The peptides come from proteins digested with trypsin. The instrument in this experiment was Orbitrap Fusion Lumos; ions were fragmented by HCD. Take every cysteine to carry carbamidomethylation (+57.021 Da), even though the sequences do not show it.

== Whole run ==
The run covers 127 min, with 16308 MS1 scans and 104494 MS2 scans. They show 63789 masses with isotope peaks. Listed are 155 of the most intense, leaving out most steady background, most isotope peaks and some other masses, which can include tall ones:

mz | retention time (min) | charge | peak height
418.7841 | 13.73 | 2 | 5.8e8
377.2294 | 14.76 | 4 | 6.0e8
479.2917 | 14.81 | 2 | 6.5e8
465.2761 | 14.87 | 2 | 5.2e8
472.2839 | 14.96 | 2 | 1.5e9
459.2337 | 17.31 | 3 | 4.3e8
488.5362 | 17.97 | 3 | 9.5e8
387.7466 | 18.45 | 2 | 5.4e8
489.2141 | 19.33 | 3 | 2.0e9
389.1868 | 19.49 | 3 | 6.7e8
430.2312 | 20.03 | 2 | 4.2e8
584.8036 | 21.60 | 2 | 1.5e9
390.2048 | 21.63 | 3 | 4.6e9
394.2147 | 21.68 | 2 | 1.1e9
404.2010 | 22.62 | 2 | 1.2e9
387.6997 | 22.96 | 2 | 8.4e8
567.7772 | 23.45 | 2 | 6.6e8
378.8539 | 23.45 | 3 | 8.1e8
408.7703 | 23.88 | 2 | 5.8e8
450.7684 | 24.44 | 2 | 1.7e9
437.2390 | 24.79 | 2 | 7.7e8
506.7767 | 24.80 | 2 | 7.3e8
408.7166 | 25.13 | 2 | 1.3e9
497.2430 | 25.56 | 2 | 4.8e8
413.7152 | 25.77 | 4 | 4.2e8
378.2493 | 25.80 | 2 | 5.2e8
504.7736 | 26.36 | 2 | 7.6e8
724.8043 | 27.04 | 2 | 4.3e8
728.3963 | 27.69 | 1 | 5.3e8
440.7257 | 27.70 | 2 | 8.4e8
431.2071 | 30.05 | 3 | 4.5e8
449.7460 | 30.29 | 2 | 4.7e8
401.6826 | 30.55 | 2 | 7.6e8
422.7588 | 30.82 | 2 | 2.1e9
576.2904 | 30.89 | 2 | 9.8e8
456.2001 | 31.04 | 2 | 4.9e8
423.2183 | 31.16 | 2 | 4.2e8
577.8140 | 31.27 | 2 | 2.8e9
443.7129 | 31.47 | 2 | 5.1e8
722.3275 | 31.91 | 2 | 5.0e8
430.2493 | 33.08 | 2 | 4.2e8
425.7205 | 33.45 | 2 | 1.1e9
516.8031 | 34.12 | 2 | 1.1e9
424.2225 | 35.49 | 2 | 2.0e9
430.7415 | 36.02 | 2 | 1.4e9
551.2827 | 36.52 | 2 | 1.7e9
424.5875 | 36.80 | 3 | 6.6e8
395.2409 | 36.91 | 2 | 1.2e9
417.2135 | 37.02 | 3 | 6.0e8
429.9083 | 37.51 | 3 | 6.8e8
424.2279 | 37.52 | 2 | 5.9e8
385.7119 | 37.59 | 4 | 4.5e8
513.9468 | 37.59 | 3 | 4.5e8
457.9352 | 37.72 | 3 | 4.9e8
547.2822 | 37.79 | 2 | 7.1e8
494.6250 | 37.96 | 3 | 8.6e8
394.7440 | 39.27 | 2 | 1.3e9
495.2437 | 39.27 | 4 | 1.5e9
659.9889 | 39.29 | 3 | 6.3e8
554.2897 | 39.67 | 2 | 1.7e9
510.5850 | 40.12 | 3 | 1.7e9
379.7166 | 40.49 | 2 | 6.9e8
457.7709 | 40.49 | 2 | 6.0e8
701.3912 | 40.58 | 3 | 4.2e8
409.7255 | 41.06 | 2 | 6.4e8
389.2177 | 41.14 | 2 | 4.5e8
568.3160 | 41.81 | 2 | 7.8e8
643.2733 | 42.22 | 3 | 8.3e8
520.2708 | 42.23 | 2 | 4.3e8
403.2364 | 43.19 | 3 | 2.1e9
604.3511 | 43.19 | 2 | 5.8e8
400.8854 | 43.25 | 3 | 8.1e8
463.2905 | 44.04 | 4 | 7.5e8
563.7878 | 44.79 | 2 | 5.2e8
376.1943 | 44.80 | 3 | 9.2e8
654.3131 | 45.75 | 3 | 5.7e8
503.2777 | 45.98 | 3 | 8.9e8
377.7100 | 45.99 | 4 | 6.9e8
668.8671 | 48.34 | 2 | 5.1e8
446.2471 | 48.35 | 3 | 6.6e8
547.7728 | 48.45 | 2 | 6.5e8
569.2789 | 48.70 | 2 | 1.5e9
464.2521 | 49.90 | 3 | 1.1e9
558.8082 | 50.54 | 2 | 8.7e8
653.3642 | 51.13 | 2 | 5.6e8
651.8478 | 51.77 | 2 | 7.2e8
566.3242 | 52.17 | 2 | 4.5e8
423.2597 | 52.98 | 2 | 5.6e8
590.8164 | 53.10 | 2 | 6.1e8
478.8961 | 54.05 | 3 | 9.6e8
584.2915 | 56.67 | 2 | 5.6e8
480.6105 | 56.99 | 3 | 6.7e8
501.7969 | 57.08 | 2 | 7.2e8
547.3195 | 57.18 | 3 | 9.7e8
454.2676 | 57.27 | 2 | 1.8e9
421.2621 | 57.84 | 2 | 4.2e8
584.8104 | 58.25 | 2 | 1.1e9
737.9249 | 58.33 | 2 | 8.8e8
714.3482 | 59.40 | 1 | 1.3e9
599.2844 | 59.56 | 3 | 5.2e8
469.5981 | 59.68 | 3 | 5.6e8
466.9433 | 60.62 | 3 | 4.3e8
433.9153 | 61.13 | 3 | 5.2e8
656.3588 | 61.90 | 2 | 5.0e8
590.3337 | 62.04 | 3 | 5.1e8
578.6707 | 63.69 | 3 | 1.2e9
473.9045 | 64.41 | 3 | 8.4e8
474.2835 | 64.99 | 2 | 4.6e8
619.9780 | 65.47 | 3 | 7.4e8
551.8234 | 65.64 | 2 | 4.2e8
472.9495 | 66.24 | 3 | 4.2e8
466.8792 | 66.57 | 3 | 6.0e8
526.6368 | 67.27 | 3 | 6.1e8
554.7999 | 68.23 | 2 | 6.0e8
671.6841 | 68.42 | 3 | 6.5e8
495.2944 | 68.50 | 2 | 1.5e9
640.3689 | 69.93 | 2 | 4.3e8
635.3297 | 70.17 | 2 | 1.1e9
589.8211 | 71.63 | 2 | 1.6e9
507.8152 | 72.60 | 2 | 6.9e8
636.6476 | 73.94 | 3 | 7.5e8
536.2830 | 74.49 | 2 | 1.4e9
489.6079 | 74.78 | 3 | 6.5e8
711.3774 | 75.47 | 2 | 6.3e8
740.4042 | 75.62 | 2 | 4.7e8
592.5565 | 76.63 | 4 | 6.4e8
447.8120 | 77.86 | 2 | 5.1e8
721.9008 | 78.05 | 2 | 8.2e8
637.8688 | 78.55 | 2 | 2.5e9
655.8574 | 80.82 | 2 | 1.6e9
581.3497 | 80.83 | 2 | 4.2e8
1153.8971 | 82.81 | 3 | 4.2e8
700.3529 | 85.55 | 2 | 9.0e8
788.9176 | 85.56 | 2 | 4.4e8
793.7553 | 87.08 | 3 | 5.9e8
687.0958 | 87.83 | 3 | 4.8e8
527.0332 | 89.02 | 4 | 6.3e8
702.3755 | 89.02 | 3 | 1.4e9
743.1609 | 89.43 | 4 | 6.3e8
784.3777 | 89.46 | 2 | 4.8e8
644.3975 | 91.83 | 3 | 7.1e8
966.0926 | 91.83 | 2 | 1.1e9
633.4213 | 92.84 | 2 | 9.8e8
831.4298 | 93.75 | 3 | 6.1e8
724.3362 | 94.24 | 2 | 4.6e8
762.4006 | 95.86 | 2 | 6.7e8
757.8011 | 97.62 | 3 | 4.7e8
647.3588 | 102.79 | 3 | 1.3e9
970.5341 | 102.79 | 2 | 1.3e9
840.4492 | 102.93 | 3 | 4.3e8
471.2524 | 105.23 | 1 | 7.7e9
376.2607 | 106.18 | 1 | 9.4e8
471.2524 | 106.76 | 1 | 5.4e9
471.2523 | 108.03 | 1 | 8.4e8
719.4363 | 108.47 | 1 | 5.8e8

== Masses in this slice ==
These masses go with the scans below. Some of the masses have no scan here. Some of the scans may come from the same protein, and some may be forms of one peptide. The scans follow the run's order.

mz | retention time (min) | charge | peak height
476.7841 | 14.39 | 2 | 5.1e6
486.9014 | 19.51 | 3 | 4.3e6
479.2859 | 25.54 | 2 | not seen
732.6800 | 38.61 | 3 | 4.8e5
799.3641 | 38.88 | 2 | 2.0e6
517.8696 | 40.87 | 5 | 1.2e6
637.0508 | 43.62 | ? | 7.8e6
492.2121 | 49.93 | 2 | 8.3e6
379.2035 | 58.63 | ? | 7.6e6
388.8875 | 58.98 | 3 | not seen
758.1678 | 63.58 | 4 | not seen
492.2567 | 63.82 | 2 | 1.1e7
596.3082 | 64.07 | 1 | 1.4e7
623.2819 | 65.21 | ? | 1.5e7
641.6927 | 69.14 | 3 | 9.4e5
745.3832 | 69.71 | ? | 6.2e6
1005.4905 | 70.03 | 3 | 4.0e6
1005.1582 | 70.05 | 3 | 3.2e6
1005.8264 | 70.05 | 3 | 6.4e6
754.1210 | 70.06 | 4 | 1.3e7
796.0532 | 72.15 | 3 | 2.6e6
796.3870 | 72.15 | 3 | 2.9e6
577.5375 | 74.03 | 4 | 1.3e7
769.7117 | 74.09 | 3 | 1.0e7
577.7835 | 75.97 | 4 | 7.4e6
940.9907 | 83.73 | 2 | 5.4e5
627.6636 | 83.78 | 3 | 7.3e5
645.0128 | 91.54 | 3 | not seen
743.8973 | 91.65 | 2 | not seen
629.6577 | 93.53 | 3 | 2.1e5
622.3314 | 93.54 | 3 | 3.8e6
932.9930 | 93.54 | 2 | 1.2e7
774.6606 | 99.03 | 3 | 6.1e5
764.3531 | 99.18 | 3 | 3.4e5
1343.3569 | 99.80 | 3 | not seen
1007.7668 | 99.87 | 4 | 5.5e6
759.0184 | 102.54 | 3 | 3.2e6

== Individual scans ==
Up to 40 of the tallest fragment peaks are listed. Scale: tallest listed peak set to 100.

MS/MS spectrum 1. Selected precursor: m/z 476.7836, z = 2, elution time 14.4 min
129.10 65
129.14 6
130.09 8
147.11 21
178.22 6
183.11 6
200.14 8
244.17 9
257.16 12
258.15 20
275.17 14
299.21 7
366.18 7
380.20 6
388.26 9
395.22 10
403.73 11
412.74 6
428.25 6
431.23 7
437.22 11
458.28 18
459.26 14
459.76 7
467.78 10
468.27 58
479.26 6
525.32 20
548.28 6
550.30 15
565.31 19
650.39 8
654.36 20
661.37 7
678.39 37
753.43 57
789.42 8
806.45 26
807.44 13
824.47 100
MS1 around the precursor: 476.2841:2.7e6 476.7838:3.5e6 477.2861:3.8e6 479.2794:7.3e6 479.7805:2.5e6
Best candidate: KAVEHIQK
Match confidence: firm
Peak labels: y1-H2O = 129.10 | y1-NH3 = 130.09 | y1 = 147.11 | b2-NH3 = 183.11 | b2 = 200.14 | y2-H2O = 257.16 | y2-NH3 = 258.15 | y2 = 275.17 | b3 = 299.21 | int. VEH = 366.18 | int. EHI = 380.20 | y3 = 388.26 | b7-NH3++ = 395.22 | b7++ = 403.73 | y7++ = 412.74 | b4 = 428.25 | int. AVEH = 437.22 | prec-H2O++ = 467.78 | prec-NH3++ = 468.27 | int. VEHI = 479.26 | y4 = 525.32 | b5-NH3 = 548.28 | b5 = 565.31 | y5 = 654.36 | b6-NH3 = 661.37 | b6 = 678.39 | y6 = 753.43 | b7 = 806.45 | y7-NH3 = 807.44 | y7 = 824.47

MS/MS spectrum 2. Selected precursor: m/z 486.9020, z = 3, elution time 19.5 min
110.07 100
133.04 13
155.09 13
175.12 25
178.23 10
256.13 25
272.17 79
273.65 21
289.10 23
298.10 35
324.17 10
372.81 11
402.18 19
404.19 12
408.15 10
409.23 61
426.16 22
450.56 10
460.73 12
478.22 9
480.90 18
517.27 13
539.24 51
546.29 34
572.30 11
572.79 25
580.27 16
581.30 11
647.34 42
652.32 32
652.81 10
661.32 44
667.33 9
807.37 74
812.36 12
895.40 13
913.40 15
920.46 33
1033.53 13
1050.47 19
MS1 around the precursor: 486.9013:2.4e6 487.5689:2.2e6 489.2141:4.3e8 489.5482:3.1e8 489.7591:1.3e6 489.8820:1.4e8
Best candidate: HCQIICTHHPR
Match confidence: firm
Peak labels: imm(H) = 110.07 | imm(C(cam)) = 133.04 | y1 = 175.12 | y2 = 272.17 | y4++ = 273.65 | int. CQ = 289.10 | b2 = 298.10 | y5++ = 324.17 | int. CQI = 402.18 | y6++ = 404.19 | b3-H2O = 408.15 | y3 = 409.23 | b3 = 426.16 | y7++ = 460.73 | prec-H2O+++ = 480.90 | y8++ = 517.27 | b4 = 539.24 | y4 = 546.29 | y9-H2O++ = 572.30 | y9-NH3++ = 572.79 | y9++ = 581.30 | y5 = 647.34 | b5 = 652.32 | y10-NH3++ = 652.81 | y10++ = 661.32 | y6 = 807.37 | b6 = 812.36 | b7-H2O = 895.40 | b7 = 913.40 | y7 = 920.46 | b8 = 1050.47

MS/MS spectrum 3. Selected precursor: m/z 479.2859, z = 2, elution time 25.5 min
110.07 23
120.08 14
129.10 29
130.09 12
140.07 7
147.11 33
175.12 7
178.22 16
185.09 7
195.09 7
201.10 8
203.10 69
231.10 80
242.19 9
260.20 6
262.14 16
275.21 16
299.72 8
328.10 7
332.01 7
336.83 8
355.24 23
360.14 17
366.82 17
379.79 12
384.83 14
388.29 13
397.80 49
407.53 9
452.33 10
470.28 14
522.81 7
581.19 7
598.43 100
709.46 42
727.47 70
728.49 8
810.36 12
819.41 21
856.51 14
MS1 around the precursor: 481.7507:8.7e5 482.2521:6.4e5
Best candidate: TEEPIIKK
Match confidence: firm
Peak labels: y1-H2O = 129.10 | y1-NH3 = 130.09 | y1 = 147.11 | a2 = 203.10 | b2 = 231.10 | int. IK = 242.19 | y2 = 275.21 | y5++ = 299.72 | y6-H2O++ = 355.24 | b3 = 360.14 | y3 = 388.29 | prec-H2O++ = 470.28 | y5 = 598.43 | y6-H2O = 709.46 | y6 = 727.47 | y7 = 856.51

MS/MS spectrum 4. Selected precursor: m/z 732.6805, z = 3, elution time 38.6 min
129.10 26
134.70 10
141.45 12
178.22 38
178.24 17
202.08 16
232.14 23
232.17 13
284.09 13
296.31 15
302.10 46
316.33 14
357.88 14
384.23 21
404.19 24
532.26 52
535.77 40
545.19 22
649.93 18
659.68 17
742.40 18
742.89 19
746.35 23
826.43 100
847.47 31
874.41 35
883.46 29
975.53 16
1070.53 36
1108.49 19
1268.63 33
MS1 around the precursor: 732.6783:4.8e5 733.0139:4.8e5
Best candidate: [Acetyl]-SGDENPASKPTPVQDVQGDGR
Match confidence: good
Peak labels: y2 = 232.14 | b3-H2O = 284.09 | b3 = 302.10 | int. PASK = 384.23 | y4 = 404.19 | y5 = 532.26 | y10++ = 535.77 | b5 = 545.19 | y14++ = 742.40 | y7 = 746.35 | y16++ = 826.43 | y8 = 874.41 | y17++ = 883.46 | y10 = 1070.53 | b11-H2O = 1108.49 | y12 = 1268.63

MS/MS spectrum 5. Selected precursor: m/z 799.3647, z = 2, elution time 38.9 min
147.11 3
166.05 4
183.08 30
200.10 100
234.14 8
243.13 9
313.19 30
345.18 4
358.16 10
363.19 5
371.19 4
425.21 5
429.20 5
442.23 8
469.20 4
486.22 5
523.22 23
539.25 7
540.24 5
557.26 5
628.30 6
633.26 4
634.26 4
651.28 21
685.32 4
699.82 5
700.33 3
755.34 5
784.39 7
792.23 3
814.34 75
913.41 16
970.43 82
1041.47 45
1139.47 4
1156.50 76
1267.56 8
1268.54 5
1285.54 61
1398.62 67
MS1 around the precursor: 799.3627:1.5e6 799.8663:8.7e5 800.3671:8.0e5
Best candidate: AQLEDAGVYQCESK
Match confidence: firm
Peak labels: y1 = 147.11 | b2-NH3 = 183.08 | b2 = 200.10 | y2 = 234.14 | int. LE = 243.13 | b3 = 313.19 | y3-H2O = 345.18 | int. LED = 358.16 | y3 = 363.19 | int. QLE = 371.19 | b4-NH3 = 425.21 | int. LEDA = 429.20 | b4 = 442.23 | int. QLED = 486.22 | y4 = 523.22 | b5-H2O = 539.25 | b5 = 557.26 | b6 = 628.30 | y5-H2O = 633.26 | y5 = 651.28 | b7 = 685.32 | y12++ = 699.82 | b8 = 784.39 | y6 = 814.34 | y7 = 913.41 | y8 = 970.43 | y9 = 1041.47 | y10-NH3 = 1139.47 | y10 = 1156.50 | y11 = 1285.54 | y12 = 1398.62

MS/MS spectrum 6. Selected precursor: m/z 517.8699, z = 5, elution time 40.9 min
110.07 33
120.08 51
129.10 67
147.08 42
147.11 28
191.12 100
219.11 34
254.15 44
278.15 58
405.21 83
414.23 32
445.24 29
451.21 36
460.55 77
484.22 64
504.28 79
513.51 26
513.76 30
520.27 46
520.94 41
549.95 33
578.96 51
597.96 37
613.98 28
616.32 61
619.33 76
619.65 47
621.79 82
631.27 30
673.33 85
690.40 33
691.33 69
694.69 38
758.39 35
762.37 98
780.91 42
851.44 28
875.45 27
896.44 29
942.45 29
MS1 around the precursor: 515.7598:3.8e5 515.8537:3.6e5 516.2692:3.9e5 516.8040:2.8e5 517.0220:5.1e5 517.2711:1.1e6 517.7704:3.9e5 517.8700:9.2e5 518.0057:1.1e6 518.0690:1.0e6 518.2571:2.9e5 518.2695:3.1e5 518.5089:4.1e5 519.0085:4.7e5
Best candidate: ARAPELGHGVEGGNVAKPDPEVTER
Match confidence: good
Peak labels: imm(H) = 110.07 | b8+++ = 278.15 | y3 = 405.21 | y11+++ = 414.23 | b9++ = 445.24 | y4 = 504.28 | b13++ = 616.32 | b14++ = 673.33 | b21+++ = 694.69 | b16++ = 758.39 | y8 = 942.45

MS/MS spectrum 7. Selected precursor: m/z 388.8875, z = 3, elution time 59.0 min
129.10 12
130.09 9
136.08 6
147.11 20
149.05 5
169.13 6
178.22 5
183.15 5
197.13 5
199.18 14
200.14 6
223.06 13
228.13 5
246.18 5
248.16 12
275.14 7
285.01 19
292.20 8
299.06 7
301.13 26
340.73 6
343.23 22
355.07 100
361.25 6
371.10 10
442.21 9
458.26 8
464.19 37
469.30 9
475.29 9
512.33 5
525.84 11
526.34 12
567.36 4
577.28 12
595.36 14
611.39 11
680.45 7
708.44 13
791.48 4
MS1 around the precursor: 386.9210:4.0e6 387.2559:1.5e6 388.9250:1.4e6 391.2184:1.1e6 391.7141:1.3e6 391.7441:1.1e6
Best candidate: YHYLINLTK
Match confidence: firm
Peak labels: y1-H2O = 129.10 | y1-NH3 = 130.09 | imm(Y) = 136.08 | y1 = 147.11 | y2 = 248.16 | b2 = 301.13 | y3-H2O = 343.23 | y3 = 361.25 | y4-NH3 = 458.26 | b3 = 464.19 | y4 = 475.29 | b4 = 577.28

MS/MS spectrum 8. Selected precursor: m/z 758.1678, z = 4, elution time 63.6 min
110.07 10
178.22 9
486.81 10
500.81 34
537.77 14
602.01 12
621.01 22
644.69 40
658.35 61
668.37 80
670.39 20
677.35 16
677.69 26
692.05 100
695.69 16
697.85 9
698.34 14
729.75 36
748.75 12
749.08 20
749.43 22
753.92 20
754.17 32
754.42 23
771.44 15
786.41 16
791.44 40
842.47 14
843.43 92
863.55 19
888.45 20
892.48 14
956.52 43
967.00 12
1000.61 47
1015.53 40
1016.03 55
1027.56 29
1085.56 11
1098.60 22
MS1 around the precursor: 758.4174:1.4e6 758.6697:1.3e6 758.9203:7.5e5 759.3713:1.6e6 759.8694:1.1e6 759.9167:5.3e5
Best candidate: RLPQLVGVHPPLQGSSHGAAAIGQPSGELR
Match confidence: good
Peak labels: imm(H) = 110.07 | b9++ = 500.81 | b17+++ = 602.01 | b18+++ = 621.01 | b19+++ = 644.69 | y6 = 658.35 | b20+++ = 668.37 | y21+++ = 677.35 | y21+++ iso1 = 677.69 | b21+++ = 692.05 | b22+++ = 729.75 | b23+++ = 748.75 | b23+++ iso1 = 749.08 | prec-NH3++++ = 753.92 | prec-NH3++++ iso1 = 754.17 | prec-NH3++++ iso2 = 754.42 | y7 = 786.41 | b24+++ = 791.44 | y8 = 843.43 | b8 = 863.55 | y9 = 956.52 | y20++ = 967.00 | b9 = 1000.61 | y21++ = 1015.53 | y21++ iso1 = 1016.03 | y10 = 1027.56 | y11 = 1098.60

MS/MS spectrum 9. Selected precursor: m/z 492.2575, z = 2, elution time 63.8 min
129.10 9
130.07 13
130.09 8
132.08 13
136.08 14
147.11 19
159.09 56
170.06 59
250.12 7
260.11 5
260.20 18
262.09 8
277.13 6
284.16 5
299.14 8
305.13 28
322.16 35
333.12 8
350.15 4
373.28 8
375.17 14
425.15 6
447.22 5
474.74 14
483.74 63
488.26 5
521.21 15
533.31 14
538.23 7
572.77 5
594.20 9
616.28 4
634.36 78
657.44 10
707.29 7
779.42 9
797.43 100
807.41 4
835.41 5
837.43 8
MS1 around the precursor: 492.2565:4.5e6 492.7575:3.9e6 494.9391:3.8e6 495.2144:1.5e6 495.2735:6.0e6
Best candidate: WYTCILK
Match confidence: firm
Peak labels: y1-H2O = 129.10 | y1-NH3 = 130.09 | imm(Y) = 136.08 | y1 = 147.11 | imm(W) = 159.09 | y2 = 260.20 | int. TC = 262.09 | a2 = 322.16 | b2 = 350.15 | y3 = 373.28 | int. TCI = 375.17 | int. YTC = 425.15 | prec-NH3++ = 483.74 | int. TCIL = 488.26 | y4 = 533.31 | int. YTCI = 538.23 | y5 = 634.36 | y6-H2O = 779.42 | y6 = 797.43

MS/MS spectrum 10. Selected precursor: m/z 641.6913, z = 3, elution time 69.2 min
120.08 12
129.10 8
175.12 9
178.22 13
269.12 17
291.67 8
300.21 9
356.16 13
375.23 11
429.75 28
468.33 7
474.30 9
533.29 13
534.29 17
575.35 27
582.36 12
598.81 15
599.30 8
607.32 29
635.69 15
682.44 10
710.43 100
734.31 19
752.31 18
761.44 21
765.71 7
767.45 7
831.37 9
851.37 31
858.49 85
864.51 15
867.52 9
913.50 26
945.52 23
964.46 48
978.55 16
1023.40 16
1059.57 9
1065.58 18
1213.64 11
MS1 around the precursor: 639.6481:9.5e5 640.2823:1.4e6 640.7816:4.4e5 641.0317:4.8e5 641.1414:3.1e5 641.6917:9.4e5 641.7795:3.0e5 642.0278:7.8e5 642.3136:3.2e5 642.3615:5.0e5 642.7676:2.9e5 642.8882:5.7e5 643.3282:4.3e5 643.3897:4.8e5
Best candidate: LRVVGGQPGNSPWTVSLR
Match confidence: firm
Peak labels: y1 = 175.12 | int. PGN = 269.12 | int. PGNS = 356.16 | y3 = 375.23 | y7++ = 429.75 | b4 = 468.33 | y4 = 474.30 | b11++ = 533.29 | y5 = 575.35 | y11-NH3++ = 598.81 | y11++ = 607.32 | prec-H2O+++ = 635.69 | a7 = 682.44 | b7 = 710.43 | y7 = 858.49 | b9 = 864.51 | y8 = 945.52 | b10 = 978.55 | y9 = 1059.57 | b11 = 1065.58 | y11 = 1213.64

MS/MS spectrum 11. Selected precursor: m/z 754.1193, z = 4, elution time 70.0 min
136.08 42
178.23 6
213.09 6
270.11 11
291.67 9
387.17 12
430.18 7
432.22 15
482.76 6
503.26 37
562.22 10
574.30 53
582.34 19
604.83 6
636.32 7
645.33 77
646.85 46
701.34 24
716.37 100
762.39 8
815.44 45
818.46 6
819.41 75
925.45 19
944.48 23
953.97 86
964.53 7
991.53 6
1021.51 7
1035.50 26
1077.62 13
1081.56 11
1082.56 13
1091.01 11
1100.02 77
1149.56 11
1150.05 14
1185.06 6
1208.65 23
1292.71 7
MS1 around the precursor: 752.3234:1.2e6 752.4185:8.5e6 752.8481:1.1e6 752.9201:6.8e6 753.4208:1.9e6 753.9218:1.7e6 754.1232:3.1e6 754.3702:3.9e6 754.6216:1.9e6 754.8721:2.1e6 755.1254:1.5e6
Best candidate: LVEDTRIHIMPSMNPDGYEVAAAAQER
Match confidence: firm
Peak labels: imm(Y) = 136.08 | int. PD = 213.09 | int. PDG = 270.11 | int. PSMN = 430.18 | y3 = 432.22 | b8++ = 482.76 | y4 = 503.26 | int. PDGYE = 562.22 | y5 = 574.30 | b10++ = 604.83 | b17+++ = 636.32 | y6 = 645.33 | y7 = 716.37 | b13++ = 762.39 | y8 = 815.44 | b14++ = 819.41 | b16++ = 925.45 | y9 = 944.48 | b17++ = 953.97 | b8 = 964.53 | b18++ = 1035.50 | b9 = 1077.62 | b19-H2O++ = 1091.01 | b19++ = 1100.02 | b20++ = 1149.56 | b21++ = 1185.06 | b10 = 1208.65

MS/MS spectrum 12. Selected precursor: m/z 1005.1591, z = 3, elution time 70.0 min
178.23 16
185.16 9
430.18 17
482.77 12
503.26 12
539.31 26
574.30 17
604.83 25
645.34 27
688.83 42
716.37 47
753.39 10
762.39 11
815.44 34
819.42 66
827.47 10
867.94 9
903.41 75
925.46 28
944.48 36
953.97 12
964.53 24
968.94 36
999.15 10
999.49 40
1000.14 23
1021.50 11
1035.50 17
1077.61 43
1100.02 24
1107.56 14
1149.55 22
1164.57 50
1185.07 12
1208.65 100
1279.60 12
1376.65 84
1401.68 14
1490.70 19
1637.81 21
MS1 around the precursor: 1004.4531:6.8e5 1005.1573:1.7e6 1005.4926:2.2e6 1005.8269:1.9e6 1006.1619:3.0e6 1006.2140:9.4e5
Same neutral mass as scan 11, at another charge and at about the same time. Recurring here: that scan's b20++, b21++, y4, y5, y6, y7, y8 and y9.
Best candidate: LVEDTRIHIMPSMNPDGYEVAAAAQER
Match confidence: firm
Peak labels: a2 = 185.16 | int. PSMN = 430.18 | b8++ = 482.77 | y4 = 503.26 | b9++ = 539.31 | y5 = 574.30 | b10++ = 604.83 | y6 = 645.34 | y13++ = 688.83 | y7 = 716.37 | b13-H2O++ = 753.39 | b13++ = 762.39 | y8 = 815.44 | b14++ = 819.42 | b7 = 827.47 | b15++ = 867.94 | y17++ = 903.41 | b16++ = 925.46 | y9 = 944.48 | b17++ = 953.97 | b8 = 964.53 | y18++ = 968.94 | prec-H2O+++ = 999.15 | prec-NH3+++ = 999.49 | b18++ = 1035.50 | b9 = 1077.61 | b19++ = 1100.02 | y10 = 1107.56 | b20++ = 1149.55 | y11 = 1164.57 | b21++ = 1185.07 | b10 = 1208.65 | y12 = 1279.60 | y13 = 1376.65 | y14 = 1490.70 | b14 = 1637.81

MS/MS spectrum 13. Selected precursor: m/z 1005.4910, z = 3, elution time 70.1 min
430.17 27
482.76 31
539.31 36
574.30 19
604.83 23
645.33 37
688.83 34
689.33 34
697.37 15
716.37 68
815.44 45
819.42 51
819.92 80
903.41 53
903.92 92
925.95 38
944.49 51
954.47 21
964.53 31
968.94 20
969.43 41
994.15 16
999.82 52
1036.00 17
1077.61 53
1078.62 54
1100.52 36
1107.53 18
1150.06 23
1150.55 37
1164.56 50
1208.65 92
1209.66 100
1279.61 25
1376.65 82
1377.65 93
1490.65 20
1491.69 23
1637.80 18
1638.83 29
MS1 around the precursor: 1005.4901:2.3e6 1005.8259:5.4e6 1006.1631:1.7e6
Against scan 12, the neutral mass is about 1.00 Da heavier. Shared peaks include that scan's y6, y7, y8, y9, y11, y12, y13 and y13++. Moved by the same mass, divided by the ion's charge: scan 12's b14 to 1638.83, b14++ to 819.92, b16++ to 925.95, b17++ to 954.47, b18++ to 1036.00.
Best candidate: LVEDTRIHIMPSMN[Deamidated]PDGYEVAAAAQER
Match confidence: good
Peak labels: b8++ = 482.76 | b9++ = 539.31 | y5 = 574.30 | b10++ = 604.83 | y6 = 645.33 | y13++ = 688.83 | y13++ iso1 = 689.33 | b6-NH3 = 697.37 | y7 = 716.37 | y8 = 815.44 | b14++ = 819.92 | y17++ = 903.92 | b16++ = 925.95 | y9 = 944.49 | b17++ = 954.47 | b8 = 964.53 | y18++ = 969.43 | prec-NH3+++ = 999.82 | b18++ = 1036.00 | b9 = 1077.61 | b9 iso1 = 1078.62 | b19++ = 1100.52 | y10 = 1107.53 | b20++ = 1150.06 | y11 = 1164.56 | b10 = 1208.65 | b10 iso1 = 1209.66 | y12 = 1279.61 | y13 = 1376.65 | y13 iso1 = 1377.65 | y14 = 1491.69 | b14 = 1638.83

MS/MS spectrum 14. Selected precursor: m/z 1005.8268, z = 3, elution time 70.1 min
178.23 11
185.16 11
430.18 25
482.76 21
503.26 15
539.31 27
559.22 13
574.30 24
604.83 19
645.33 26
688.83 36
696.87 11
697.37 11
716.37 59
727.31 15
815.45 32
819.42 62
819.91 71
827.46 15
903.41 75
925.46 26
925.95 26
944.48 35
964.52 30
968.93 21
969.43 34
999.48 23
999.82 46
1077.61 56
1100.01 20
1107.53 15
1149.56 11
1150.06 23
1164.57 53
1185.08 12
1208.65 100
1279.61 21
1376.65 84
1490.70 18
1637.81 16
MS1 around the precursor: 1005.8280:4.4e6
Best candidate: LVEDTRIHIMPSMNPDGYEVAAAAQER with an M+2 precursor
Match confidence: firm
Peak labels: a2 = 185.16 | int. PSMN = 430.18 | b8++ = 482.76 | y4 = 503.26 | b9++ = 539.31 | y5 = 574.30 | b10++ = 604.83 | y6 = 645.33 | y13++ = 688.83 | b12++ = 696.87 | y7 = 716.37 | y8 = 815.45 | b14++ = 819.42 | b14++ iso1 = 819.91 | b7 = 827.46 | y17++ = 903.41 | b16++ = 925.46 | y9 = 944.48 | b8 = 964.52 | y18++ = 968.93 | y18++ iso1 = 969.43 | prec-NH3+++ = 999.48 | prec-NH3+++ iso1 = 999.82 | b9 = 1077.61 | b19++ = 1100.01 | y10 = 1107.53 | b20++ = 1149.56 | b20++ iso1 = 1150.06 | y11 = 1164.57 | b21++ = 1185.08 | b10 = 1208.65 | y12 = 1279.61 | y13 = 1376.65 | y14 = 1490.70 | b14 = 1637.81

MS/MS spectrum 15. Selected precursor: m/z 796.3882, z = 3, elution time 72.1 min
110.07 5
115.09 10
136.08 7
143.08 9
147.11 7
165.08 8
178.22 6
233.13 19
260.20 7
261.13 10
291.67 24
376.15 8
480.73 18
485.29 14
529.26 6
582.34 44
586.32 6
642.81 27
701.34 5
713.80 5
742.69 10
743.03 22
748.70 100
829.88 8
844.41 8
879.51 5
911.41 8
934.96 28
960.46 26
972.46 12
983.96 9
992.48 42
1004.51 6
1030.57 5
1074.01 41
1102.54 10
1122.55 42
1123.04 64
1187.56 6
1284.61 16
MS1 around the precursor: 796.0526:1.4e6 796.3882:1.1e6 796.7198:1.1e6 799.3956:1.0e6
Best candidate: AAPYDWRLEPSQQEEYYLK with an M+1 precursor
Match confidence: firm
Peak labels: a2 = 115.09 | imm(Y) = 136.08 | b2 = 143.08 | y1 = 147.11 | int. PY-CO = 233.13 | y2 = 260.20 | int. PY = 261.13 | int. PYD = 376.15 | y4 = 586.32 | y10++ = 642.81 | y17+++ = 748.70 | y6 = 844.41 | y14++ = 934.96 | y7 = 972.46 | y15-NH3++ = 983.96 | y15++ = 992.48 | y16++ = 1074.01 | b9 = 1102.54 | y17++ = 1122.55 | y9 = 1187.56 | y10 = 1284.61

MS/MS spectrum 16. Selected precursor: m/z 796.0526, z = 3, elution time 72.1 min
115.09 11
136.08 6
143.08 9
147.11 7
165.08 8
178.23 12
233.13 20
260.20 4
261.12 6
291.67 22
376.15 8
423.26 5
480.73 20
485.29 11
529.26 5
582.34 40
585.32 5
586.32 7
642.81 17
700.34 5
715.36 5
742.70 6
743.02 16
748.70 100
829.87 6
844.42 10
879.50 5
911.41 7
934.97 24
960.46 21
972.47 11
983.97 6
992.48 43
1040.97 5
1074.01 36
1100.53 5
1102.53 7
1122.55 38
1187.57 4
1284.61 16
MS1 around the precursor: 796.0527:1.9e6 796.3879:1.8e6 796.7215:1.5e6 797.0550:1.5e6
Best candidate: AAPYDWRLEPSQQEEYYLK
Match confidence: firm
Peak labels: a2 = 115.09 | imm(Y) = 136.08 | b2 = 143.08 | y1 = 147.11 | int. PY-CO = 233.13 | y2 = 260.20 | int. PY = 261.12 | int. PYD = 376.15 | y3 = 423.26 | int. WRLE = 585.32 | y4 = 586.32 | y10++ = 642.81 | y5 = 715.36 | y17+++ = 748.70 | y6 = 844.42 | y14++ = 934.97 | y7 = 972.47 | y15-NH3++ = 983.97 | y15++ = 992.48 | y16++ = 1074.01 | y8 = 1100.53 | b9 = 1102.53 | y17++ = 1122.55 | y9 = 1187.57 | y10 = 1284.61

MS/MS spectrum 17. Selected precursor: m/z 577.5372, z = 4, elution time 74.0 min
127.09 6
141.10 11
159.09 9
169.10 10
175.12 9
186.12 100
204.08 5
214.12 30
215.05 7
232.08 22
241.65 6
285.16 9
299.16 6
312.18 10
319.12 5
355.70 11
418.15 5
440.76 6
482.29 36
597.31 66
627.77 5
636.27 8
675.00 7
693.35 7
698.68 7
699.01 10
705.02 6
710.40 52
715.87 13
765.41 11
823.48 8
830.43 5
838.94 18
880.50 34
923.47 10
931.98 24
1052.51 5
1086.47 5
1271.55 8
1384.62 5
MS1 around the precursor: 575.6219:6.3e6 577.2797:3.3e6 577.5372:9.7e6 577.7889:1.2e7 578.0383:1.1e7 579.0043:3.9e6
Best candidate: NVACWFVHNNGQGLIDGIHR
Match confidence: firm
Peak labels: imm(W) = 159.09 | y1 = 175.12 | a2 = 186.12 | int. AC-CO = 204.08 | b2 = 214.12 | int. AC = 232.08 | y4++ = 241.65 | b3 = 285.16 | y5++ = 299.16 | y2 = 312.18 | y6++ = 355.70 | int. ACW = 418.15 | y8++ = 440.76 | y4 = 482.29 | y5 = 597.31 | y17+++ = 675.00 | y18+++ = 698.68 | y18+++ iso1 = 699.01 | y6 = 710.40 | y13++ = 715.87 | y14++ = 765.41 | y7 = 823.48 | y15-NH3++ = 830.43 | y15++ = 838.94 | y8 = 880.50 | y16-NH3++ = 923.47 | y16++ = 931.98

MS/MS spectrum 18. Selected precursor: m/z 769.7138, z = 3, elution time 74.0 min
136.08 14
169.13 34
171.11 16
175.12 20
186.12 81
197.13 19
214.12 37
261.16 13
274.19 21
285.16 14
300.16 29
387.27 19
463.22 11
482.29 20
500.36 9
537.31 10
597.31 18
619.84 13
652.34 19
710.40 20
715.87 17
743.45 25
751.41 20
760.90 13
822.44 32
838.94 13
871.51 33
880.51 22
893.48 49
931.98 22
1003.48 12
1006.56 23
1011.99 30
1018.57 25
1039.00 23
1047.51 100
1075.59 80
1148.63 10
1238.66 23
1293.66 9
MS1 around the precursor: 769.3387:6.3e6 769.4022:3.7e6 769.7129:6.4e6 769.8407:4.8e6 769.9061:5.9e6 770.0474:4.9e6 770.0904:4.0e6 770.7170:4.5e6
Same neutral mass as scan 17, in a different charge state and at about the same time. The peaks in common include scan 17's y1, y4, y5, y6, y8, y13++, y15++ and y16++.
Best candidate: NVACWFVHNNGQGLIDGIHR
Match confidence: firm
Peak labels: y1 = 175.12 | a2 = 186.12 | b2 = 214.12 | b3 = 285.16 | y4 = 482.29 | y5 = 597.31 | y6 = 710.40 | y13++ = 715.87 | y15++ = 838.94 | y8 = 880.51 | y16++ = 931.98 | y17-NH3++ = 1003.48 | y17++ = 1011.99 | y18-NH3++ = 1039.00 | y18++ = 1047.51 | y12 = 1293.66
Probable second peptide in the scan: LGEYGFQNELIVR, charge 2, m/z 769.41; its peaks: b2 = 171.11 | y2 = 274.19 | b3 = 300.16 | y3 = 387.27 | b4 = 463.22 | y4 = 500.36 | y6 = 743.45 | y7 = 871.51 | y8 = 1018.57 | y9 = 1075.59 | y10 = 1238.66

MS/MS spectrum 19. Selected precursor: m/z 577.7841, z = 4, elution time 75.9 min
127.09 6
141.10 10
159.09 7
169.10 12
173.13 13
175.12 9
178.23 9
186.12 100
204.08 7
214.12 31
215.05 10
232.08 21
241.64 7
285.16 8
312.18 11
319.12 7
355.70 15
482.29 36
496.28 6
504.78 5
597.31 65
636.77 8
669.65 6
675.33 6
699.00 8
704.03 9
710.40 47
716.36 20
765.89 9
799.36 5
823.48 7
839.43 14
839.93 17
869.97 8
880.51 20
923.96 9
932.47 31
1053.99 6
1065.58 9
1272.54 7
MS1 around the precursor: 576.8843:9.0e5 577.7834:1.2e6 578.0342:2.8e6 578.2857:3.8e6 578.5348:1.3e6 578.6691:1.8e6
Against scan 17, this peptide measures about 0.99 Da heavier. Shared peaks include that scan's y2, y4, y4++, y5, y6, y6++, y7 and y8. Moved by the same mass, divided by the ion's charge: scan 17's y13++ to 716.36, y14++ to 765.89, y15++ to 839.43, y16++ to 932.47, y17+++ to 675.33.
Best candidate: NVACWFVHNN[Deamidated]GQGLIDGIHR
Match confidence: fair
Runners-up: NVACWFVHN[Deamidated]NGQGLIDGIHR (speculative)
Too few site-determining ions to place the modification firmly.
Peak labels (first sequence): imm(W) = 159.09 | y1 = 175.12 | a2 = 186.12 | int. AC-CO = 204.08 | b2 = 214.12 | int. AC = 232.08 | y4++ = 241.64 | b3 = 285.16 | y2 = 312.18 | y6++ = 355.70 | y4 = 482.29 | y9++ = 504.78 | y5 = 597.31 | y17+++ = 675.33 | y18+++ = 699.00 | y6 = 710.40 | y13++ = 716.36 | y14++ = 765.89 | y7 = 823.48 | y15++ = 839.43 | y15++ iso1 = 839.93 | y8 = 880.51 | y16-NH3++ = 923.96 | y16++ = 932.47 | y10 = 1065.58

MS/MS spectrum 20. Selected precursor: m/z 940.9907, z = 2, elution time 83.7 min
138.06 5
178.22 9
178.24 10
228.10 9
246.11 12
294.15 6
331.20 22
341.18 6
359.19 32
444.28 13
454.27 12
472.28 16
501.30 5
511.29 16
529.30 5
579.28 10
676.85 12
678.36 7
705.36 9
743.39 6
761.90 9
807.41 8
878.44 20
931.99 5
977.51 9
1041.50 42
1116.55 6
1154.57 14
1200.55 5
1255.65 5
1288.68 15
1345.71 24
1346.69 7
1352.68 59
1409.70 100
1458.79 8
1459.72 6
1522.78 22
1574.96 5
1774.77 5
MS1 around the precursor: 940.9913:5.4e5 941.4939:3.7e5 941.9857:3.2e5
Best candidate: TSGLLGPTLYAEVGDIM[Oxidation]K
Match confidence: firm
Peak labels: b3-H2O = 228.10 | b3 = 246.11 | y2 = 294.15 | a4 = 331.20 | b4-H2O = 341.18 | b4 = 359.19 | a5 = 444.28 | b5-H2O = 454.27 | b5 = 472.28 | a6 = 501.30 | b6-H2O = 511.29 | b6 = 529.30 | y5 = 579.28 | y12++ = 676.85 | y6 = 678.36 | y13++ = 705.36 | y14++ = 761.90 | y7 = 807.41 | y8 = 878.44 | prec-H2O++ = 931.99 | y9 = 1041.50 | y10 = 1154.57 | y11 = 1255.65 | y12-CH4SO = 1288.68 | y13-CH4SO = 1345.71 | y12 = 1352.68 | y13 = 1409.70 | y14-CH4SO = 1458.79 | y14 = 1522.78

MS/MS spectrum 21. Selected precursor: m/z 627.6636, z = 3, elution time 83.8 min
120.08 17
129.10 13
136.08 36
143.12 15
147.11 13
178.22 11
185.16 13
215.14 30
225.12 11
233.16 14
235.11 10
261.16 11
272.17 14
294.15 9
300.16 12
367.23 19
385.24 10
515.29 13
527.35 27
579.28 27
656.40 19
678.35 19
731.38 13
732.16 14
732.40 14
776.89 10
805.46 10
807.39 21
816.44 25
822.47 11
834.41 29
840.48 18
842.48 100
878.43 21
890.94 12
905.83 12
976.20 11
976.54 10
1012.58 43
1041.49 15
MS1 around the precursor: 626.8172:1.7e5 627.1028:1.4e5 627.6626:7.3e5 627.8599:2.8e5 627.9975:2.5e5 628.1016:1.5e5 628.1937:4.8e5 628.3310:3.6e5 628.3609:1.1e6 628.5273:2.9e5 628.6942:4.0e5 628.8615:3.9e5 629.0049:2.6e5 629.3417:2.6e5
The same neutral mass as scan 20, at another charge and at about the same time. Shared peaks include scan 20's y2, y5, y6, y7, y8 and y9.
Best candidate: TSGLLGPTLYAEVGDIM[Oxidation]K
Match confidence: good
Peak labels: y1-H2O = 129.10 | imm(Y) = 136.08 | y1 = 147.11 | y2 = 294.15 | y5-CH4SO = 515.29 | y5 = 579.28 | y6 = 678.35 | y7 = 807.39 | b9-H2O = 822.47 | b9 = 840.48 | y8 = 878.43 | y9 = 1041.49
Probable second peptide in the scan: ELGIWEPLAVK, charge 2, m/z 627.86; its peaks: b3 = 300.16 | y5 = 527.35 | y6 = 656.40 | y7 = 842.48 | y9 = 1012.58

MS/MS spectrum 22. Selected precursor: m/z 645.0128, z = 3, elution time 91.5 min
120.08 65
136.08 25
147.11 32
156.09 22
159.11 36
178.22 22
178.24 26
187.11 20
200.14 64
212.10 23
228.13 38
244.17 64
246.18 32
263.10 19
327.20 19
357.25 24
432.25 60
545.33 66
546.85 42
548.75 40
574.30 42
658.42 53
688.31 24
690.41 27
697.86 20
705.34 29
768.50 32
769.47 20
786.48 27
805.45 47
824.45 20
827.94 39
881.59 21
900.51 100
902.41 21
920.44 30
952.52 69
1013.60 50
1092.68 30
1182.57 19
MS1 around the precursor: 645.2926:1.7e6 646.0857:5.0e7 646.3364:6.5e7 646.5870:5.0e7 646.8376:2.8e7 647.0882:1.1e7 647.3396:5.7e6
Best candidate: QFLGQMSQLNQLLGEVK
Match confidence: firm
Peak labels: imm(F) = 120.08 | y1 = 147.11 | int. LN-CO = 200.14 | int. LN = 228.13 | y2 = 246.18 | y4 = 432.25 | y5 = 545.33 | b5 = 574.30 | y6 = 658.42 | b6-NH3 = 688.31 | b6 = 705.34 | y7 = 786.48 | y8 = 900.51 | b8-H2O = 902.41 | b8 = 920.44 | y9 = 1013.60

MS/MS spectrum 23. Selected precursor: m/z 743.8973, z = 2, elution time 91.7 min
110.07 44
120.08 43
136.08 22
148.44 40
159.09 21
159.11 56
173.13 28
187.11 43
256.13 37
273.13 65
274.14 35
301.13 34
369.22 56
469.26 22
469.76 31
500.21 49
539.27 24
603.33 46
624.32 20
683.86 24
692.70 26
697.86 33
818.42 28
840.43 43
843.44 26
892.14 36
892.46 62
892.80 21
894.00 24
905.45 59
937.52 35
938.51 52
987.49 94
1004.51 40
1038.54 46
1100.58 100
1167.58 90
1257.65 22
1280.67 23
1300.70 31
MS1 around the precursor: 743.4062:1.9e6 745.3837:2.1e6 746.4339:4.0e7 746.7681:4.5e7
Best candidate: SVSILFNLIHGGET
Match confidence: good
Peak labels: imm(H) = 110.07 | imm(F) = 120.08 | a2 = 159.11 | b2 = 187.11 | b3-H2O = 256.13 | b3 = 274.14 | b4-H2O = 369.22 | y5 = 500.21 | y8 = 840.43 | y9 = 987.49 | y10 = 1100.58 | y12 = 1300.70

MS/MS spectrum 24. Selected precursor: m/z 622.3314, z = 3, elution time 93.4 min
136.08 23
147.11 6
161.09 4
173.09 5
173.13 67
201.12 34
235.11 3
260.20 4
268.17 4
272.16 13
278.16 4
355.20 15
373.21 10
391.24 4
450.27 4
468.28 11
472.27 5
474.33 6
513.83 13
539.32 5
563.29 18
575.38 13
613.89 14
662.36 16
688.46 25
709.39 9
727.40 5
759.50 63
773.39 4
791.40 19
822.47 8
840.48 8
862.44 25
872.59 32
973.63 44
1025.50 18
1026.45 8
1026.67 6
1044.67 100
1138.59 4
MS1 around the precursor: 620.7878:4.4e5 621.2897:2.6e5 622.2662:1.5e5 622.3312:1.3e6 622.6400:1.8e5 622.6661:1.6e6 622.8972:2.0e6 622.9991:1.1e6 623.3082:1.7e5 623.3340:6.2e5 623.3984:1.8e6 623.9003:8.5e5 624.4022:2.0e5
Compared with scan 20, the neutral mass is about 15.99 Da lighter. Shared peaks include that scan's b5. Shifted by that mass: that scan's y2 to 278.16, y5 to 563.29, y6 to 662.36, y7 to 791.40, y8 to 862.44.
Best candidate: TSGLLGPTLYAEVGDIMK
Match confidence: firm
Peak labels: imm(Y) = 136.08 | y1 = 147.11 | a2 = 161.09 | int. LGP = 268.17 | y2 = 278.16 | y3 = 391.24 | b5 = 472.27 | y5 = 563.29 | y6 = 662.36 | b8-H2O = 709.39 | b8 = 727.40 | y7-H2O = 773.39 | y7 = 791.40 | b9-H2O = 822.47 | b9 = 840.48 | y8 = 862.44 | y9 = 1025.50 | y10 = 1138.59
Probable second peptide in the scan: SIATLAITTLLK, charge 2, m/z 622.90; its peaks: b2 = 201.12 | y2 = 260.20 | b3 = 272.16 | b4 = 373.21 | y4 = 474.33 | y5 = 575.38 | y6 = 688.46 | y7 = 759.50 | y8 = 872.59 | y9 = 973.63 | y10 = 1044.67

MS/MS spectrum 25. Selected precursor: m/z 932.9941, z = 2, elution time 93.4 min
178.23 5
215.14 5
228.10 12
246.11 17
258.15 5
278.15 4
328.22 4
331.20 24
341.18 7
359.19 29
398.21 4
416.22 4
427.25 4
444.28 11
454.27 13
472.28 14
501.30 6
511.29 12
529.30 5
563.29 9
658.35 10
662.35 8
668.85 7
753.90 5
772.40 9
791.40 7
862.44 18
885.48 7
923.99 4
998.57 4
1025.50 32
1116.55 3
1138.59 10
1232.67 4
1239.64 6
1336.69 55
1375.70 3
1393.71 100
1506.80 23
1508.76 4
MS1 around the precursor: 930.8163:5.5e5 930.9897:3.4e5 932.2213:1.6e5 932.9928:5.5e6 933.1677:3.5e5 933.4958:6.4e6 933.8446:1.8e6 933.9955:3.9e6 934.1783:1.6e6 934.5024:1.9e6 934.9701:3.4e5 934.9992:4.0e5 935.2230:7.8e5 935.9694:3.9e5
The same neutral mass as scan 24, at another charge and at about the same time. The peaks in common include scan 24's b5, y2, y5, y6, y7, y8, y9 and y10.
Best candidate: TSGLLGPTLYAEVGDIMK
Match confidence: firm
Peak labels: b3-H2O = 228.10 | b3 = 246.11 | int. SGL = 258.15 | y2 = 278.15 | a4 = 331.20 | b4-H2O = 341.18 | b4 = 359.19 | a5 = 444.28 | b5-H2O = 454.27 | b5 = 472.28 | a6 = 501.30 | b6-H2O = 511.29 | b6 = 529.30 | y5 = 563.29 | y6 = 662.35 | y12++ = 668.85 | y14++ = 753.90 | y7 = 791.40 | y8 = 862.44 | prec-H2O++ = 923.99 | y9 = 1025.50 | y10 = 1138.59 | y11 = 1239.64 | y12 = 1336.69 | y13-H2O = 1375.70 | y13 = 1393.71 | y14 = 1506.80
Probable second peptide in the scan: TLLVQAGGQIEQISQSFLLNPQGQTK, charge 3, m/z 933.50; its peaks: b2 = 215.14 | b3 = 328.22 | y6 = 658.35 | y7 = 772.40 | y8 = 885.48 | y9 = 998.57 | y11 = 1232.67

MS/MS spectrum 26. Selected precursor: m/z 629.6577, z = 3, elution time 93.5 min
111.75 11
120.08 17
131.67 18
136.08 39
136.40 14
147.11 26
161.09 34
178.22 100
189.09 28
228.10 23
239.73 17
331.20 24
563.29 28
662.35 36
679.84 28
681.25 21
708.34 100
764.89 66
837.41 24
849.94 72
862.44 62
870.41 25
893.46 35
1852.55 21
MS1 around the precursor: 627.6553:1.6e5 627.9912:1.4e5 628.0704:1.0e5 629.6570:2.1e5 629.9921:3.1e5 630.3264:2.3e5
Best candidate: TSGLLGPTLYAEVGDIMK with a sodium ion in place of a proton (+21.982 Da); the site is not settled
Match confidence: tentative
Peak labels: imm(Y) = 136.08 | y1 = 147.11 | a2 = 161.09 | b2 = 189.09 | b3-H2O = 228.10 | y5 = 563.29 | y6 = 662.35 | y12++ = 679.84 | y13++ = 708.34 | y14++ = 764.89 | y16++ = 849.94 | y17++ = 893.46

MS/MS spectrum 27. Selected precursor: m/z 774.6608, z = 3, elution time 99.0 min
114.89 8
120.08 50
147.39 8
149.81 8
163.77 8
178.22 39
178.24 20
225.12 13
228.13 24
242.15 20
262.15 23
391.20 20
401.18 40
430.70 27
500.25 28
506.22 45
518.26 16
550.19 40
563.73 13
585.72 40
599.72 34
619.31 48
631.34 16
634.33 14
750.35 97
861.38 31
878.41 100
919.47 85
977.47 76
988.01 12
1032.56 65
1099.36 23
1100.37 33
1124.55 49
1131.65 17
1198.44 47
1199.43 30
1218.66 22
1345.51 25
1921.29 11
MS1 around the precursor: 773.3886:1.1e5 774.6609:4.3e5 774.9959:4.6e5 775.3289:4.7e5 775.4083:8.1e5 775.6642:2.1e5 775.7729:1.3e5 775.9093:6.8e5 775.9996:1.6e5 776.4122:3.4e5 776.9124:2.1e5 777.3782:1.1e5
Best candidate: LQGM[Oxidation]ENLEDVFVQMLDESR with an iron(III) ion in place of three protons (+52.911 Da); the site is not settled
Match confidence: good
Peak labels: imm(F) = 120.08 | b2-NH3 = 225.12 | int. NL = 228.13 | b2 = 242.15 | y2 = 262.15 | y3 = 391.20 | y7-H2O++ = 430.70 | y4 = 506.22 | y5 = 619.31 | y6 = 750.35 | y7-NH3 = 861.38 | y7 = 878.41 | y8 = 977.47 | b9 = 1099.36 | y9 = 1124.55 | b10 = 1198.44 | b11 = 1345.51

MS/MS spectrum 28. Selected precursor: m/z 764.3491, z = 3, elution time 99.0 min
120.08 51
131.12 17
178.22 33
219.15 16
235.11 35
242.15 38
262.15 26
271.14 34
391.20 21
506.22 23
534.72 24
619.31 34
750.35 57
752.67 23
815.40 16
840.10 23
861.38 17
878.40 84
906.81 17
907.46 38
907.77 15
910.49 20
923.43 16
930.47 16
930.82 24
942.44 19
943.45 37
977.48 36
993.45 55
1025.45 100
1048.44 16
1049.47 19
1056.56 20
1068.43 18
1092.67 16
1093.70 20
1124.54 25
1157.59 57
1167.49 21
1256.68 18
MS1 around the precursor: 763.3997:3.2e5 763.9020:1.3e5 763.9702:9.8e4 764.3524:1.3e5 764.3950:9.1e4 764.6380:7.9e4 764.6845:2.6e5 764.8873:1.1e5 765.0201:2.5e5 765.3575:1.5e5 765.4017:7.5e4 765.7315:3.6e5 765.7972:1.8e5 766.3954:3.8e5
Compared with scan 27, this peptide measures about 30.94 Da lighter. The peaks in common include that scan's y2, y3, y4, y5, y6, y7, y8 and y9. Shifted by that mass: that scan's b9 to 1068.43, b10 to 1167.49.
Best candidate: LQGM[Oxidation]ENLEDVFVQMLDESR + a sodium ion in place of a proton (+21.982 Da) (site open)
Match confidence: good
Peak labels: imm(F) = 120.08 | b2 = 242.15 | y2 = 262.15 | y3 = 391.20 | y4 = 506.22 | y5 = 619.31 | y6 = 750.35 | y7-NH3 = 861.38 | y7 = 878.40 | y15++ = 923.43 | y8 = 977.48 | y17-CH4SO++ = 993.45 | y17++ = 1025.45 | b9 = 1068.43 | y9 = 1124.54 | b10 = 1167.49

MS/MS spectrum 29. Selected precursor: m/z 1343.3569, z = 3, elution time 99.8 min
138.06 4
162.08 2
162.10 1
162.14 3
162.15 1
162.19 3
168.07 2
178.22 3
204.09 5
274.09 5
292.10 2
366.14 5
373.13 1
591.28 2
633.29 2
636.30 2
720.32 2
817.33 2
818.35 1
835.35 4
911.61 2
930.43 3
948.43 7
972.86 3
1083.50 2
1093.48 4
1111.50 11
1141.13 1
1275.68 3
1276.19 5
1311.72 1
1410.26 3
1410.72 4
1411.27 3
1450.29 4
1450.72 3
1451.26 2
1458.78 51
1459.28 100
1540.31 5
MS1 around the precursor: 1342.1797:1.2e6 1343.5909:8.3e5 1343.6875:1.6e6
Best candidate: SDLFQEDLYPPTAGPDAALTAEEWLGGRDAGPLLISLK with an M+1 precursor
Match confidence: tentative
Peak labels: int. QED = 373.13 | b5 = 591.28 | b6 = 720.32 | b7-H2O = 817.33 | b7 = 835.35 | y9 = 911.61 | b8-H2O = 930.43 | b8 = 948.43 | a9 = 1083.50 | b9-H2O = 1093.48 | b9 = 1111.50 | y22++ = 1141.13 | y25++ = 1275.68 | y25++ iso1 = 1276.19 | y28++ = 1410.26 | y29-NH3++ = 1450.29 | y29++ = 1458.78 | y29++ iso1 = 1459.28 | y30++ = 1540.31

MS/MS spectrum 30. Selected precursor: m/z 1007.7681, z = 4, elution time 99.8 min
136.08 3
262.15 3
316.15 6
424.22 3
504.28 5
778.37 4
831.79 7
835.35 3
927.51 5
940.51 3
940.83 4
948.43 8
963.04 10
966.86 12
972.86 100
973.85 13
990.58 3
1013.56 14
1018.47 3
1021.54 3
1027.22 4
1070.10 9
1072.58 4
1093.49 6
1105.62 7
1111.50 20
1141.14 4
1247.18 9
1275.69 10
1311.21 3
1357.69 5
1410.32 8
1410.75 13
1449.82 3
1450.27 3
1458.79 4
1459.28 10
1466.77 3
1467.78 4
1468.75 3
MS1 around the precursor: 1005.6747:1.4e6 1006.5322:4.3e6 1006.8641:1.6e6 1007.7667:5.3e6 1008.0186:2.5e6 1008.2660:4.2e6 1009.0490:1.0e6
Best candidate: SDLFQEDLYPPTAGPDAALTAEEWLGGRDAGPLLISLK with an M+1 precursor
Match confidence: good
Peak labels: imm(Y) = 136.08 | b3 = 316.15 | int. PPTAG = 424.22 | y24+++ = 831.79 | b7 = 835.35 | y17++ = 927.51 | y28+++ = 940.51 | b8 = 948.43 | y18++ = 963.04 | y29+++ = 972.86 | y19++ = 1013.56 | y30+++ = 1027.22 | y20++ = 1070.10 | b9-H2O = 1093.49 | y21++ = 1105.62 | b9 = 1111.50 | y22++ = 1141.14 | y24++ = 1247.18 | y25++ = 1275.69 | y26++ = 1311.21 | y29-NH3++ = 1450.27 | y29++ = 1458.79 | y29++ iso1 = 1459.28

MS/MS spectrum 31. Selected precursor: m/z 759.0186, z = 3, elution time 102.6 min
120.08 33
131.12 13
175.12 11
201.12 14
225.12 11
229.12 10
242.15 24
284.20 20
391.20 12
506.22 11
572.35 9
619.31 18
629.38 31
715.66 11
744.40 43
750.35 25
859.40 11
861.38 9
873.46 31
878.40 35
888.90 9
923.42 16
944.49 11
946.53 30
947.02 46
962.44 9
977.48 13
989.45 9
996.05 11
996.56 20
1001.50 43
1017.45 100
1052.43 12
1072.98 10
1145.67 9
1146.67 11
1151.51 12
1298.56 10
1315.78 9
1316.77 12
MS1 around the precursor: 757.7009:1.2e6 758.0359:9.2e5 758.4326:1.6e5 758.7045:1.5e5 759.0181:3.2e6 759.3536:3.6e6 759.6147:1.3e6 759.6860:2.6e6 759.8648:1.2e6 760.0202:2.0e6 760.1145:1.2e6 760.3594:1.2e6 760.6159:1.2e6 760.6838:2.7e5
Relative to scan 28, this peptide measures about 15.99 Da lighter. Shared peaks include scan 28's b2, y3, y4, y5, y6, y7, y8 and y15++. Shifted by that mass, divided by the ion's charge: scan 28's b9 to 1052.43, b10 to 1151.51, y17++ to 1017.45.
Best candidate: LQGMENLEDVFVQMLDESR + a sodium ion in place of a proton (+21.982 Da) (site open)
Match confidence: good
Peak labels: imm(F) = 120.08 | y1 = 175.12 | int. LD-CO = 201.12 | b2-NH3 = 225.12 | int. LD = 229.12 | b2 = 242.15 | y3 = 391.20 | y4 = 506.22 | y5 = 619.31 | y6 = 750.35 | y7-NH3 = 861.38 | y7 = 878.40 | y15++ = 923.42 | y8 = 977.48 | y17++ = 1017.45 | b9 = 1052.43 | y18-NH3++ = 1072.98 | b10 = 1151.51 | b11 = 1298.56

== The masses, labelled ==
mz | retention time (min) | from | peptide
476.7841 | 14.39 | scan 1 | KAVEHIQK
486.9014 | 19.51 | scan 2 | HCQIICTHHPR
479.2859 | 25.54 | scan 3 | TEEPIIKK
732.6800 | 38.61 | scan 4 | [Acetyl]-SGDENPASKPTPVQDVQGDGR
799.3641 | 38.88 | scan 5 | AQLEDAGVYQCESK
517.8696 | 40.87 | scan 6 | ARAPELGHGVEGGNVAKPDPEVTER
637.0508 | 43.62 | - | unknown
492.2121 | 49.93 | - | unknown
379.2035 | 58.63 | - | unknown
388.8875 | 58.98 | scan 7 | YHYLINLTK
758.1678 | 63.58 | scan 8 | RLPQLVGVHPPLQGSSHGAAAIGQPSGELR
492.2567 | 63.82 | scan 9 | WYTCILK
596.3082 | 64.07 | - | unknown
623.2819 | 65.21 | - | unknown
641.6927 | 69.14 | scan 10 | LRVVGGQPGNSPWTVSLR
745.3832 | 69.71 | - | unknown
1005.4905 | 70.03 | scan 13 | LVEDTRIHIMPSMN[Deamidated]PDGYEVAAAAQER
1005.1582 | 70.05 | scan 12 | LVEDTRIHIMPSMNPDGYEVAAAAQER
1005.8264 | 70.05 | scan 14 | LVEDTRIHIMPSMNPDGYEVAAAAQER with an M+2 precursor
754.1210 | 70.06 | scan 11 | LVEDTRIHIMPSMNPDGYEVAAAAQER
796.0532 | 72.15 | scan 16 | AAPYDWRLEPSQQEEYYLK
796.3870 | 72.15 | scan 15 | AAPYDWRLEPSQQEEYYLK with an M+1 precursor
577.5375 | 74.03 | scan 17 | NVACWFVHNNGQGLIDGIHR
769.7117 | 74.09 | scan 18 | NVACWFVHNNGQGLIDGIHR
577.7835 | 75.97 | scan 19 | NVACWFVHNN[Deamidated]GQGLIDGIHR (site uncertain)
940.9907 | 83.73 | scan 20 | TSGLLGPTLYAEVGDIM[Oxidation]K
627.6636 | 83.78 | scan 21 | TSGLLGPTLYAEVGDIM[Oxidation]K
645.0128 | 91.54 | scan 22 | QFLGQMSQLNQLLGEVK
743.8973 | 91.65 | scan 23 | SVSILFNLIHGGET
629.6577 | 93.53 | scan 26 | TSGLLGPTLYAEVGDIMK with a sodium ion in place of a proton (+21.982 Da); the site is not settled (only a guess)
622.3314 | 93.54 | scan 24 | TSGLLGPTLYAEVGDIMK
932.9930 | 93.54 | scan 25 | TSGLLGPTLYAEVGDIMK
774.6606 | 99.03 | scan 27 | LQGM[Oxidation]ENLEDVFVQMLDESR plus an iron(III) ion in place of three protons (+52.911 Da), site not determined
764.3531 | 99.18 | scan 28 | LQGM[Oxidation]ENLEDVFVQMLDESR with a sodium ion in place of a proton (+21.982 Da) (unlocalised)
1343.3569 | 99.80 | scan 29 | SDLFQEDLYPPTAGPDAALTAEEWLGGRDAGPLLISLK with an M+1 precursor (uncertain)
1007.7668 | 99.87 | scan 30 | SDLFQEDLYPPTAGPDAALTAEEWLGGRDAGPLLISLK with an M+1 precursor
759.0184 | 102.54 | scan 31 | LQGMENLEDVFVQMLDESR plus a sodium ion in place of a proton (+21.982 Da), site not determined